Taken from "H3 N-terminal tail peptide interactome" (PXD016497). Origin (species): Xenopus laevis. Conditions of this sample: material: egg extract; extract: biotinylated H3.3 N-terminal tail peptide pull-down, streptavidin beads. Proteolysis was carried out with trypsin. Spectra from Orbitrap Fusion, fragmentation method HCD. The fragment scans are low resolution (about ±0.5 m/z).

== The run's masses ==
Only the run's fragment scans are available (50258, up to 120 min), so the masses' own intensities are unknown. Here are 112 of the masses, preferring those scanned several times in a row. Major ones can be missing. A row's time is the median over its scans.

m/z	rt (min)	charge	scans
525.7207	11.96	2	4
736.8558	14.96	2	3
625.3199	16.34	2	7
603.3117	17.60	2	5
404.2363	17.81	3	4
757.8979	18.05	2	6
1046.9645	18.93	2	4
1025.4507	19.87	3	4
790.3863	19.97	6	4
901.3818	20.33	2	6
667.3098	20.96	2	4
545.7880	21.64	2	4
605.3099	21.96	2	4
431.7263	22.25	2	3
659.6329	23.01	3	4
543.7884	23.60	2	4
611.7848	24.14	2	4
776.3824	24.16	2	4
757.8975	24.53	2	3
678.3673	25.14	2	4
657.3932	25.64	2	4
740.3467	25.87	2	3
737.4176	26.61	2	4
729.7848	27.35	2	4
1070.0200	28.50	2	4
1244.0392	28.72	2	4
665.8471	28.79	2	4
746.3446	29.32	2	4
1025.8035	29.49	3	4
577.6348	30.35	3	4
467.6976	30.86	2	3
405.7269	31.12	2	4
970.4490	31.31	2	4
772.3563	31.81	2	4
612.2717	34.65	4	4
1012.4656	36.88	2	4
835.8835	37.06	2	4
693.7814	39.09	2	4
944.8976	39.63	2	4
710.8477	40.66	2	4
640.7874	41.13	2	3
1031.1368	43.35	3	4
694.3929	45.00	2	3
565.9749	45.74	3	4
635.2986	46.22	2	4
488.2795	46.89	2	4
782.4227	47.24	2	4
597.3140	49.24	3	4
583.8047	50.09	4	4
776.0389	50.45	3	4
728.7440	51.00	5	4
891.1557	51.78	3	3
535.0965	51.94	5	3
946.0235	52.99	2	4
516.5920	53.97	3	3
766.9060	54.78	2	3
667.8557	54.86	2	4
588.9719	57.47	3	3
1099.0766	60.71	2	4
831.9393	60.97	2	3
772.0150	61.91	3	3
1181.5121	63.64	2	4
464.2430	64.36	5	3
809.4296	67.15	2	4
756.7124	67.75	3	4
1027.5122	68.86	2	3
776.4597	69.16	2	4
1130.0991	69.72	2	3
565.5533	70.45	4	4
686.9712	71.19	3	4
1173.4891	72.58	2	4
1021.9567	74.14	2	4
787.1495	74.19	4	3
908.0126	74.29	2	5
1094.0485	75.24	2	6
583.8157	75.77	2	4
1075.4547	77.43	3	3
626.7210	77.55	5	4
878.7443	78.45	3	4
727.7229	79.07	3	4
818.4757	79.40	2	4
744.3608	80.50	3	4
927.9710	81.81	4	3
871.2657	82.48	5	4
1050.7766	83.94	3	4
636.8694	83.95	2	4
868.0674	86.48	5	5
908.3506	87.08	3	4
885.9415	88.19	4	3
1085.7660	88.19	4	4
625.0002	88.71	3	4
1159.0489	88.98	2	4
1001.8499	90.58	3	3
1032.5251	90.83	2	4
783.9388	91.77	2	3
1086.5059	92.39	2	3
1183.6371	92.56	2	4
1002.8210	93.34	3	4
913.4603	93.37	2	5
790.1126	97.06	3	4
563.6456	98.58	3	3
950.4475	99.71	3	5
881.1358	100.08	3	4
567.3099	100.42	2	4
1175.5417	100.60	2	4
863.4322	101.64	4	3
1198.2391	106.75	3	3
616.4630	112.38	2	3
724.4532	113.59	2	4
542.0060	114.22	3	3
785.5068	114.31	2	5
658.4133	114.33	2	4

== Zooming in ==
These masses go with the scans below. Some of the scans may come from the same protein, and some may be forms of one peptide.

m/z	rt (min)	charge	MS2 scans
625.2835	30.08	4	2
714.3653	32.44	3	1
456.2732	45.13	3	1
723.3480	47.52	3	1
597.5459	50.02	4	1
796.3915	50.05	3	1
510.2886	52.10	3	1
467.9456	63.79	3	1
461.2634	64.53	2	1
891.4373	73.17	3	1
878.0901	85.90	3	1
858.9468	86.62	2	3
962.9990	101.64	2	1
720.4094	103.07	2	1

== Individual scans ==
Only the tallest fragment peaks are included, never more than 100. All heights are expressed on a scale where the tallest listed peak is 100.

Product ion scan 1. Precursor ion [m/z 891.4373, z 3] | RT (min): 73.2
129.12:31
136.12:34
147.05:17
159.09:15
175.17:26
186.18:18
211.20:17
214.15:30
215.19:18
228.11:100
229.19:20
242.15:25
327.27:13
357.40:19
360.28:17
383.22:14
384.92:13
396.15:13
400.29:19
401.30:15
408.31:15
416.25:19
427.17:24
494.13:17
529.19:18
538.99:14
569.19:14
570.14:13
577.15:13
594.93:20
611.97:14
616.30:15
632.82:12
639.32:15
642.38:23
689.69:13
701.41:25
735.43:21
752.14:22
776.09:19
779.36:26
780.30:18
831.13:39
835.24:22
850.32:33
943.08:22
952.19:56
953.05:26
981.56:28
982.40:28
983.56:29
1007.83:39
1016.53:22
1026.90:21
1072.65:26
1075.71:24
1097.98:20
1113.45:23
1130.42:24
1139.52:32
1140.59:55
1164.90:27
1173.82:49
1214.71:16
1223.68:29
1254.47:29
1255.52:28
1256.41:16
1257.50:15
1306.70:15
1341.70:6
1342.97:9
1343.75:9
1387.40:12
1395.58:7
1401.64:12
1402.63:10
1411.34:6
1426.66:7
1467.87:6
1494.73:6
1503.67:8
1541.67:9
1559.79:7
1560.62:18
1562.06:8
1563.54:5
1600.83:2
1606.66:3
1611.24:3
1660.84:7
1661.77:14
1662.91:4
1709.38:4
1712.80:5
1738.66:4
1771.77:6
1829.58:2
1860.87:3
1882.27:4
Proposed sequence: LNVSDLQLETGTFDGTMAYAQNKR
Chance of being right: 99%
From: Dehydrogenase/reductase (SDR family) member 12 (XELAEV_18013669mg, A0A974DQB8)
Assigned peaks: 175.17 -> y1; 616.30 -> y5; 779.36 -> y6; 850.32 -> y7; 981.56 -> y8; 1139.52 -> y10; 1254.47 -> y11; 1401.64 -> y12; 701.41 -> y12²⁺; 752.14 -> y13²⁺; 1559.79 -> y14; 1660.84 -> y15; 831.13 -> y15²⁺; 952.19 -> y17²⁺; 1072.65 -> y19²⁺; 1130.42 -> y20²⁺; 1173.82 -> y21²⁺; 228.11 -> b2; 327.27 -> b3; 529.19 -> b5; 642.38 -> b6; 1113.45 -> b10; 400.29 -> y3-NH3; 1771.77 -> y16-H2O; 943.08 -> y17-H2O²⁺; 396.15 -> b4-H2O; 136.12 -> imm. Y; 1255.52 -> y11 13C; 1402.63 -> y12 13C

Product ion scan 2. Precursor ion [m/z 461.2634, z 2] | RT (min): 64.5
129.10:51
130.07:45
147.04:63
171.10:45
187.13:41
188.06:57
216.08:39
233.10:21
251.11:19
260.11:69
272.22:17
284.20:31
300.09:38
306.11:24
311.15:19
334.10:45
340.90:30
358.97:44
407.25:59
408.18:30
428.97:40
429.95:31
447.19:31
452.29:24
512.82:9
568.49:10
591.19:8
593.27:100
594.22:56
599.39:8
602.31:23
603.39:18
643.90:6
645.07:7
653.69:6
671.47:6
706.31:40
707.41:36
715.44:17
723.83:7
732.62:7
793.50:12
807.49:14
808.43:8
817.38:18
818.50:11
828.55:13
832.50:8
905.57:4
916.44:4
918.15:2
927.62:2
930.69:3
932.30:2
Proposed sequence: NTIWFLK
Chance of being right: 99%
From: Dehydrogenase/reductase (SDR family) member 12 (XELAEV_18013669mg, A0A974DQB8)
Assigned peaks: 147.04 -> y1; 260.11 -> y2; 407.25 -> y3; 593.27 -> y4; 706.31 -> y5; 807.49 -> y6; 216.08 -> b2; 129.10 -> y1-H2O; 311.15 -> b3-H2O; 188.06 -> a2; 452.29 -> prec-H2O²⁺; 808.43 -> y6 13C

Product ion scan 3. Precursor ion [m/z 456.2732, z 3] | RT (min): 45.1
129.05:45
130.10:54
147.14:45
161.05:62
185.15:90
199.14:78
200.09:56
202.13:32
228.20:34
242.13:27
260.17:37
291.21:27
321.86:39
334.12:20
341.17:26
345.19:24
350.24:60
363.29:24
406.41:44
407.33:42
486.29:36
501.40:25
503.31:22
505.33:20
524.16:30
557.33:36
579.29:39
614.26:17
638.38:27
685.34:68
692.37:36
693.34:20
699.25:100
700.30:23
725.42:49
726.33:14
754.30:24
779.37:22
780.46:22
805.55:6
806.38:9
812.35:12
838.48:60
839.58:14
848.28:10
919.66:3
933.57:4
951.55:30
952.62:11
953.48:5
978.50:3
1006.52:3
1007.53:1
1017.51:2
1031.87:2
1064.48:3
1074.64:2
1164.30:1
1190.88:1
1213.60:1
Proposed sequence: TSNLLLSHAGILK
Chance of being right: 95%
From: cyclin-dependent kinase (cdk11b.S, A0A8J0TD03)
Assigned peaks: 147.14 -> y1; 260.17 -> y2; 501.40 -> y5; 638.38 -> y6; 725.42 -> y7; 363.29 -> y7²⁺; 838.48 -> y8; 951.55 -> y9; 1064.48 -> y10; 321.86 -> b6²⁺; 129.05 -> y1-H2O; 242.13 -> y2-H2O; 933.57 -> y9-H2O; 161.05 -> a2; 726.33 -> y7 13C; 839.58 -> y8 13C; 952.62 -> y9 13C

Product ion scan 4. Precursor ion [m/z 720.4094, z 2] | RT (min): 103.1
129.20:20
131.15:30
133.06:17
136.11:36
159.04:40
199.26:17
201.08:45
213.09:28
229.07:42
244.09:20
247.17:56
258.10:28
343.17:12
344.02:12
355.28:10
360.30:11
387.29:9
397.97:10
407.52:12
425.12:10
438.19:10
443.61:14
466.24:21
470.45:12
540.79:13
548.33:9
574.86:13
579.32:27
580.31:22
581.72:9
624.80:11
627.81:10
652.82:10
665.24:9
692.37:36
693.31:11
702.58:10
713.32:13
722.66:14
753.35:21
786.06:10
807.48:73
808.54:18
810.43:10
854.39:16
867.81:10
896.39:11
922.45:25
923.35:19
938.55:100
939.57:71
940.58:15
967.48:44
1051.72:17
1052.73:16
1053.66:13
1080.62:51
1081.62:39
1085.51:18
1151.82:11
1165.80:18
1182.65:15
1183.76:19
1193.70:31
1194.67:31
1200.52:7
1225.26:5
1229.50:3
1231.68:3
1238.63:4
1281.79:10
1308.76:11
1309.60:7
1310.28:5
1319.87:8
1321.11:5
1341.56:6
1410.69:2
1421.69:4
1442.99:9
Proposed sequence: SAVEDPRVLLLDL
Chance of being right: 99%
From: Dihydrolipoyllysine-residue succinyltransferase component of 2-oxoglutarate dehydrogenase complex, mitochondrial (dlst.L, A0A8J0TJJ4)
Assigned peaks: 247.17 -> y2; 360.30 -> y3; 938.55 -> y8; 1182.65 -> y10; 1281.79 -> y11; 159.04 -> b2; 258.10 -> b3; 387.29 -> b4; 854.39 -> b8; 967.48 -> b9; 1080.62 -> b10; 540.79 -> b10²⁺; 1193.70 -> b11; 1308.76 -> b12; 131.15 -> a2; 939.57 -> y8 13C; 1081.62 -> b10 13C; 1309.60 -> b12 13C

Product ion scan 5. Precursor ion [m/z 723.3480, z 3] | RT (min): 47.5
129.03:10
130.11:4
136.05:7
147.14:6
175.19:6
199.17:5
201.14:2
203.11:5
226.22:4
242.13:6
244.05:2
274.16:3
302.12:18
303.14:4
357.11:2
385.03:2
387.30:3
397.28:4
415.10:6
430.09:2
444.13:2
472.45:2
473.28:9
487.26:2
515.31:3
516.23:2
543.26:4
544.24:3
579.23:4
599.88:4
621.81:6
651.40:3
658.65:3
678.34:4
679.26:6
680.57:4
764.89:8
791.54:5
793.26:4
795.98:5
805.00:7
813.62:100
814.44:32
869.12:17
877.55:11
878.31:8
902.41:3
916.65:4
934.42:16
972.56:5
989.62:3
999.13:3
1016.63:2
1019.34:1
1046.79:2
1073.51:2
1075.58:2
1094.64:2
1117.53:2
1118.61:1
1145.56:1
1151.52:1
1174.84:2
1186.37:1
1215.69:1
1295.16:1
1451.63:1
Proposed sequence: SDVLQPGTEMTTDDRAYIR
Chance of being right: 99%
From: MGC80413 protein (sec24c.S, Q641I5)
Assigned peaks: 226.22 -> y3²⁺; 678.34 -> y5; 793.26 -> y6; 764.89 -> y13²⁺; 813.62 -> y14²⁺; 877.55 -> y15²⁺; 934.42 -> y16²⁺; 203.11 -> b2; 302.12 -> b3; 415.10 -> b4; 543.26 -> b5; 274.16 -> a3; 515.31 -> a5; 136.05 -> imm. Y

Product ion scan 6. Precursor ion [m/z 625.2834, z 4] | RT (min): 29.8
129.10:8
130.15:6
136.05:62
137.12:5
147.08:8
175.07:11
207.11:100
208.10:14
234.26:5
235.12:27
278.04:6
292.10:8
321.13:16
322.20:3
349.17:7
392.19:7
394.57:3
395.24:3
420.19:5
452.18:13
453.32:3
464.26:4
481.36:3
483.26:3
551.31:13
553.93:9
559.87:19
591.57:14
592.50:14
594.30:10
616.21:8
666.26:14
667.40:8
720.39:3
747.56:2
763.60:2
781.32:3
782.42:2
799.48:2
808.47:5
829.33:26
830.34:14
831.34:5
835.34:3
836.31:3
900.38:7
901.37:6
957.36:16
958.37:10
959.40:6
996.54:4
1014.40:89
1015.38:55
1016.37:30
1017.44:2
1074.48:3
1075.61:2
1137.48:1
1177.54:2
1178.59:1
Proposed sequence: unknown

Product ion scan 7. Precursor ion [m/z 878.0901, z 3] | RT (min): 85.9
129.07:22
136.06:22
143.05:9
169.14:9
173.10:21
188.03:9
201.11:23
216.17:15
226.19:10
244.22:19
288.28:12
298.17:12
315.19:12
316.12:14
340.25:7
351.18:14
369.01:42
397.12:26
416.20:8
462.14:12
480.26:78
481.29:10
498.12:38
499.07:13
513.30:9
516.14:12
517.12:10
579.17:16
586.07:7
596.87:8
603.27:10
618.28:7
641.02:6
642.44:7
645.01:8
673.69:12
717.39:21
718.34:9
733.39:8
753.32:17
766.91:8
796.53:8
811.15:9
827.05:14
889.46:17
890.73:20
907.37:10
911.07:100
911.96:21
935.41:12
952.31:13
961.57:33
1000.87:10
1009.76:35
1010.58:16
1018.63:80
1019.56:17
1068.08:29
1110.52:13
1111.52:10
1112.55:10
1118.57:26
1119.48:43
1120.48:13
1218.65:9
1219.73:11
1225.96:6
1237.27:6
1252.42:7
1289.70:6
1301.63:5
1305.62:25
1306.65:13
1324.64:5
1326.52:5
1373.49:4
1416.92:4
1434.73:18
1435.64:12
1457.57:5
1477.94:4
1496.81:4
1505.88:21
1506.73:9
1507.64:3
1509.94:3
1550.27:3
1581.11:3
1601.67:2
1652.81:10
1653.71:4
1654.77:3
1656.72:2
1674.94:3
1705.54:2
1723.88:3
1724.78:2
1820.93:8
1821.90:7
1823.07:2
Proposed sequence: [-17.0265]-QDAVTVNTPAFAESVTEGDVRWEK
Chance of being right: 99%
From: Dihydrolipoyllysine-residue succinyltransferase component of 2-oxoglutarate dehydrogenase complex, mitochondrial (dlst.L, A0A8J0TJJ4)
Assigned peaks: 462.14 -> y3; 618.28 -> y4; 717.39 -> y5; 889.46 -> y7; 1119.48 -> y9; 1218.65 -> y10; 1305.62 -> y11; 1434.73 -> y12; 753.32 -> y13²⁺; 1652.81 -> y14; 827.05 -> y14²⁺; 1723.88 -> y15; 1820.93 -> y16; 911.07 -> y16²⁺; 961.57 -> y17²⁺; 1068.08 -> y19²⁺; 1118.57 -> y20²⁺; 298.17 -> b3; 397.12 -> b4; 498.12 -> b5; 129.07 -> y1-H2O; 480.26 -> b5-H2O; 579.17 -> b6-H2O; 1110.52 -> b11-NH3; 1018.63 -> y18²⁺ or y8; 481.29 -> b5-H2O 13C; 499.07 -> b5 13C; 718.34 -> y5 13C; 1111.52 -> b11-NH3 13C; 1120.48 -> y9 13C; 1306.65 -> y11 13C; 1435.64 -> y12 13C; 1653.71 -> y14 13C; 1724.78 -> y15 13C; 1821.90 -> y16 13C

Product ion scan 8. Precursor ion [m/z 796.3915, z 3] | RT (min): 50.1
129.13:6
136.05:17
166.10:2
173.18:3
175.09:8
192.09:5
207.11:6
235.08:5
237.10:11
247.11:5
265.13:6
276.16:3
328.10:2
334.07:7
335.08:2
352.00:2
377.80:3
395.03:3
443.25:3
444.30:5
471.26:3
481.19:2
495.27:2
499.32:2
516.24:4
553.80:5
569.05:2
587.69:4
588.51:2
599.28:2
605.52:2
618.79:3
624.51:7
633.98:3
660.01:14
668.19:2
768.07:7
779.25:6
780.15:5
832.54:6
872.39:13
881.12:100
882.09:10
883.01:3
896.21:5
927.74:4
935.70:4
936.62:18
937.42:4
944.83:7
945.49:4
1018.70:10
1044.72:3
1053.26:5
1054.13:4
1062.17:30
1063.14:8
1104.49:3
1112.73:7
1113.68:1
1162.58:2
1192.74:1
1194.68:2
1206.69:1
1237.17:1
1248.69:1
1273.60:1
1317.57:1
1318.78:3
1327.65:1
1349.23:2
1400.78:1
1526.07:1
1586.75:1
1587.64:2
Proposed sequence: YTSFQPETDKEQFLNDLRR
Chance of being right: 99%
From: MGC80413 protein (sec24c.S, Q641I5)
Assigned peaks: 175.09 -> y1; 166.10 -> y2²⁺; 444.30 -> y3; 1318.78 -> y10; 660.01 -> y10²⁺; 768.07 -> y12²⁺; 832.54 -> y13²⁺; 881.12 -> y14²⁺; 1018.70 -> y16²⁺; 1062.17 -> y17²⁺; 1112.73 -> y18²⁺; 265.13 -> b2; 247.11 -> b2-H2O; 334.07 -> b3-H2O; 237.10 -> a2; 471.26 -> a4; 872.39 -> y14-NH3²⁺ or y14-H2O²⁺; 136.05 -> imm. Y

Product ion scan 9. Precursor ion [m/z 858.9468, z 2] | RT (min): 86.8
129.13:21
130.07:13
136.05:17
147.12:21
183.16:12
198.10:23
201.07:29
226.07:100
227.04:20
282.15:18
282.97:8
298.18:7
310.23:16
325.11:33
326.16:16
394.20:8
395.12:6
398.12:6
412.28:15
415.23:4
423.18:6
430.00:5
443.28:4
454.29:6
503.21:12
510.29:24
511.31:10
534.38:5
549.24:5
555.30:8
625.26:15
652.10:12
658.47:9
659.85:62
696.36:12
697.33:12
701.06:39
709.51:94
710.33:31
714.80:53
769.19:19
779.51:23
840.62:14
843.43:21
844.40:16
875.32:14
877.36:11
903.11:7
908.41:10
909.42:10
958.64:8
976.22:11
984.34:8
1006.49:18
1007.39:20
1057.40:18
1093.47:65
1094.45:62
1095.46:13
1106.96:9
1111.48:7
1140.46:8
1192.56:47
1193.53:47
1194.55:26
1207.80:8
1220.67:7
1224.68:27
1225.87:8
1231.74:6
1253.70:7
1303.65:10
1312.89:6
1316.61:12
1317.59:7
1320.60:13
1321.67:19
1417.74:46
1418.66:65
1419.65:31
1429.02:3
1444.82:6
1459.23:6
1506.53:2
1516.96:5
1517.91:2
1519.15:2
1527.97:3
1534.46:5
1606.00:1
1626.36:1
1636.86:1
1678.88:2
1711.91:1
Proposed sequence: no peptide assigned

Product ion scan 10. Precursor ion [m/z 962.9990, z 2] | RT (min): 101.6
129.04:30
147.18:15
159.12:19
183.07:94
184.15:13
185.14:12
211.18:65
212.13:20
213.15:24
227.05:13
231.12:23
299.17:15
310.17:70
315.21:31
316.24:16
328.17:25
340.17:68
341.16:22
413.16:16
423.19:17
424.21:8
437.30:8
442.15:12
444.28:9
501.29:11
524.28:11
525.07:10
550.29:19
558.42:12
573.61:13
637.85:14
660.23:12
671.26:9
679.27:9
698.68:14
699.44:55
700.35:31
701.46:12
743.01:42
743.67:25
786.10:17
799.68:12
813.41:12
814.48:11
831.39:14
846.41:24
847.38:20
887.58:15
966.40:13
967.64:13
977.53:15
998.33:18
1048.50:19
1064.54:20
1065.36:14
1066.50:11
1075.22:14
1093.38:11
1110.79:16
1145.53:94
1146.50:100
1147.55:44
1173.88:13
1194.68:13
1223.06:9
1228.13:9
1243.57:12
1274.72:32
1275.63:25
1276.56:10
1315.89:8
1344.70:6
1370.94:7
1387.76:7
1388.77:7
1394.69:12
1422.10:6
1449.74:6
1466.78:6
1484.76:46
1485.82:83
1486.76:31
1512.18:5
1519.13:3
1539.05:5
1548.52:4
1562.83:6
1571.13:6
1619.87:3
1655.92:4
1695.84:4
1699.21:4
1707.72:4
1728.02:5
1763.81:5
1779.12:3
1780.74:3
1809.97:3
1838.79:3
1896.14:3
Proposed sequence: ETPLPIEPAMFPTWPAK
Chance of being right: 99%
From: cyclin-dependent kinase (cdk11b.S, A0A8J0TD03)
Assigned peaks: 147.18 -> y1; 315.21 -> y3; 501.29 -> y4; 699.44 -> y6; 846.41 -> y7; 977.53 -> y8; 1048.50 -> y9; 1145.53 -> y10; 1274.72 -> y11; 637.85 -> y11²⁺; 1387.76 -> y12; 1484.76 -> y13; 743.01 -> y13²⁺; 799.68 -> y14²⁺; 231.12 -> b2; 328.17 -> b3; 1707.72 -> b15; 129.04 -> y1-H2O; 1466.78 -> y13-H2O; 213.15 -> b2-H2O; 310.17 -> b3-H2O; 423.19 -> b4-H2O; 413.16 -> a4; 159.12 -> imm. W; 700.35 -> y6 13C; 1275.63 -> y11 13C; 1388.77 -> y12 13C

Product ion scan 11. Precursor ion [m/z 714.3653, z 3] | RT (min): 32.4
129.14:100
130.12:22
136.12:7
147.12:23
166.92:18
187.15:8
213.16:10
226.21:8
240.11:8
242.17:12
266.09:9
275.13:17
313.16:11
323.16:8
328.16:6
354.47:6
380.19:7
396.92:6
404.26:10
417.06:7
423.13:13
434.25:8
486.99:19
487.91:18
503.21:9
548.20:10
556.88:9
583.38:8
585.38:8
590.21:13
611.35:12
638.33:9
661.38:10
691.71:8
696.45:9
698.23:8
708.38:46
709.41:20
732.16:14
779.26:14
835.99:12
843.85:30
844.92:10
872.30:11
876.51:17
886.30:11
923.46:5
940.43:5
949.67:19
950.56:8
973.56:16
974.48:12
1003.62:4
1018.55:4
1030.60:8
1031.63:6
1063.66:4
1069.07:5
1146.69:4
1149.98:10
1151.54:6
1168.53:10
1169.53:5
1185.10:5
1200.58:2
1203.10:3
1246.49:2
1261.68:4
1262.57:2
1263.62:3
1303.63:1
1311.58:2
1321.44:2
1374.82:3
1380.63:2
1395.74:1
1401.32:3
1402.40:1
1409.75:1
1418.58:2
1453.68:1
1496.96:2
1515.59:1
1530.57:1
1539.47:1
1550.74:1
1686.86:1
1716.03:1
Proposed sequence: APNYGTQPGPQGPPAPPPAAQK
Chance of being right: 99%
From: a variant or close relative of MGC80413 protein (sec24c.S, Q641I5)
Assigned peaks: 147.12 -> y1; 275.13 -> y2; 611.35 -> y6; 708.38 -> y7; 876.51 -> y9; 973.56 -> y10; 1030.60 -> y11; 1409.75 -> y15; 503.21 -> b5; 732.16 -> b7; 886.30 -> b9; 1168.53 -> b12; 129.14 -> y1-H2O; 328.16 -> y3-H2O; 266.09 -> b3-NH3; 1151.54 -> b12-NH3; 136.12 -> imm. Y; 709.41 -> y7 13C; 974.48 -> y10 13C; 1031.63 -> y11 13C; 1169.53 -> b12 13C

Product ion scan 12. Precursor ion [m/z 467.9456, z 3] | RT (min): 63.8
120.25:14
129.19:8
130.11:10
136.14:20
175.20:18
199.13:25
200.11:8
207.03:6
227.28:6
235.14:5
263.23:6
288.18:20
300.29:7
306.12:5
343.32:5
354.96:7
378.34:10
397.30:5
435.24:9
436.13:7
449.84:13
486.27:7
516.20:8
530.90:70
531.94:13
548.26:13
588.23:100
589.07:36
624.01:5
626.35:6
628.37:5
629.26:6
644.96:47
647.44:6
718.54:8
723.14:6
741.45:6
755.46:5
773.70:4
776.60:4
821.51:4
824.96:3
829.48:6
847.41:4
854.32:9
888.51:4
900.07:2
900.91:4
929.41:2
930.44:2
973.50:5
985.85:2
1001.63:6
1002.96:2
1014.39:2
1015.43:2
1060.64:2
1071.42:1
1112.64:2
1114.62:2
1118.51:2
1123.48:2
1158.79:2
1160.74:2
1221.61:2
Proposed sequence: LIDGREAVLFLR
Chance of being right: 99%
From: Dihydrolipoyllysine-residue succinyltransferase component of 2-oxoglutarate dehydrogenase complex, mitochondrial (dlst.L, A0A8J0TJJ4)
Assigned peaks: 175.20 -> y1; 288.18 -> y2; 435.24 -> y3; 548.26 -> y4; 647.44 -> y5; 718.54 -> y6; 847.41 -> y7; 1060.64 -> y9; 530.90 -> y9²⁺; 588.23 -> y10²⁺; 644.96 -> y11²⁺; 227.28 -> b2; 755.46 -> b7; 378.34 -> b7²⁺; 854.32 -> b8; 1114.62 -> b10; 829.48 -> y7-H2O; 199.13 -> a2; 120.25 -> imm. F

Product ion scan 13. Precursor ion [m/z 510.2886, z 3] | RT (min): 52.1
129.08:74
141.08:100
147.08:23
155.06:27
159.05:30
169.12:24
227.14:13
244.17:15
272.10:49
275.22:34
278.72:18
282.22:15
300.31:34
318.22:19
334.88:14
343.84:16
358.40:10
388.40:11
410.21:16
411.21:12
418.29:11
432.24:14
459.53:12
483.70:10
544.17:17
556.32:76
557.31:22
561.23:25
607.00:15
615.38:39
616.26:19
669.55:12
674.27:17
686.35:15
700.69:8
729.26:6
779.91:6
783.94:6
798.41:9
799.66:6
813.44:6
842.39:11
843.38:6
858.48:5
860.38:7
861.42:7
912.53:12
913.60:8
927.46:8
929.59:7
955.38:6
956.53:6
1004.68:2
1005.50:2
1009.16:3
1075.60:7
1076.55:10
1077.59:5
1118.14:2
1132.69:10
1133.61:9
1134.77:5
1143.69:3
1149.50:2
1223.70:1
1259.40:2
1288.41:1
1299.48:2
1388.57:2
Proposed sequence: IWPGYNELPAIKK
Chance of being right: 99%
From: cyclin-dependent kinase (cdk11b.S, A0A8J0TD03)
Assigned peaks: 147.08 -> y1; 275.22 -> y2; 388.40 -> y3; 459.53 -> y4; 556.32 -> y5; 278.72 -> y5²⁺; 669.55 -> y6; 798.41 -> y7; 912.53 -> y8; 1075.60 -> y9; 1132.69 -> y10; 615.38 -> y11²⁺; 300.31 -> b2; 860.38 -> b7; 129.08 -> y1-H2O; 282.22 -> b2-H2O; 842.39 -> b7-H2O; 955.38 -> b8-H2O; 272.10 -> a2; 159.05 -> imm. W; 557.31 -> y5 13C; 913.60 -> y8 13C; 1133.61 -> y10 13C

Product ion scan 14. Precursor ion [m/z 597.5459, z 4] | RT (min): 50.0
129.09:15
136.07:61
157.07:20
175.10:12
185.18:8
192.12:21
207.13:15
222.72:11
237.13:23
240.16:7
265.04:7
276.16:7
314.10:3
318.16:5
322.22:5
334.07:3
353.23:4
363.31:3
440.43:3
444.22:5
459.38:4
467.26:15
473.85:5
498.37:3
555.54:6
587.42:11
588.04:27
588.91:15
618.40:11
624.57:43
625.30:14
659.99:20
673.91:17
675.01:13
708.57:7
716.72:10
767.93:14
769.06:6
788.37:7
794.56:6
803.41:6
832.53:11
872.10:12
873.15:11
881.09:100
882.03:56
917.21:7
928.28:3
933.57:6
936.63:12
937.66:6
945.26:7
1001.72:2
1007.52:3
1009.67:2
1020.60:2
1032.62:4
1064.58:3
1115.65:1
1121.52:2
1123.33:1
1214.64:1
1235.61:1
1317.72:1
The same neutral mass as scan 8, at another charge and at about the same time. Shared peaks include that scan's b2, y1, y3, y10²⁺, y12²⁺, y13²⁺ and y14²⁺.
Proposed sequence: YTSFQPETDKEQFLNDLRR
Chance of being right: 99%
From: MGC80413 protein (sec24c.S, Q641I5)
Assigned peaks: 175.10 -> y1; 444.22 -> y3; 222.72 -> y3²⁺; 933.57 -> y7; 467.26 -> y7²⁺; 659.99 -> y10²⁺; 440.43 -> y10³⁺; 767.93 -> y12²⁺; 832.53 -> y13²⁺; 555.54 -> y13³⁺; 881.09 -> y14²⁺; 945.26 -> y15²⁺; 265.04 -> b2; 157.07 -> y1-H2O; 872.10 -> y14-H2O²⁺; 624.57 -> y15-H2O³⁺; 1009.67 -> y16-H2O²⁺; 334.07 -> b3-H2O; 237.13 -> a2; 136.07 -> imm. Y

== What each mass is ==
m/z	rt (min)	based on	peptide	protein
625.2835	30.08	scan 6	not assigned	-
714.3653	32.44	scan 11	APNYGTQPGPQGPPAPPPAAQK	a variant or close relative of sec24c.S
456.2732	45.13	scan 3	TSNLLLSHAGILK	cdk11b.S
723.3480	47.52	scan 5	SDVLQPGTEMTTDDRAYIR	sec24c.S
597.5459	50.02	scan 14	YTSFQPETDKEQFLNDLRR	sec24c.S
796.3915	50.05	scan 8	YTSFQPETDKEQFLNDLRR	sec24c.S
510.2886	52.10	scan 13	IWPGYNELPAIKK	cdk11b.S
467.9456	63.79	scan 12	LIDGREAVLFLR	dlst.L
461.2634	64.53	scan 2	NTIWFLK	Dehydrogenase/reductase (SDR family) member 12 (A0A974DQB8)
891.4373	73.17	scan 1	LNVSDLQLETGTFDGTMAYAQNKR	Dehydrogenase/reductase (SDR family) member 12 (A0A974DQB8)
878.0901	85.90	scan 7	[-17.0265]-QDAVTVNTPAFAESVTEGDVRWEK	dlst.L
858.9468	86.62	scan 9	not assigned	-
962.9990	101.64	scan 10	ETPLPIEPAMFPTWPAK	cdk11b.S
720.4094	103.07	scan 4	SAVEDPRVLLLDL	dlst.L

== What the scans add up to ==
- Scans 1 and 2: 2 peptides of Dehydrogenase/reductase (SDR family) member 12 (XELAEV_18013669mg, A0A974DQB8). These scans cover residues 6-12 and 183-206 of its 323 residues.
- Scans 3, 10 and 13: 3 peptides of cyclin-dependent kinase (cdk11b.S, A0A8J0TD03). These scans cover residues 603-615, 699-711 and 763-779 of its 833 residues.
- Scans 4, 7 and 12: 3 peptides of Dihydrolipoyllysine-residue succinyltransferase component of 2-oxoglutarate dehydrogenase complex, mitochondrial (dlst.L, A0A8J0TJJ4). These scans cover residues 67-90, 426-437 and 441-453 of its 453 residues.
- Scans 5, 8, 11 and 14: 3 peptides of MGC80413 protein (sec24c.S, Q641I5) or of its close relatives.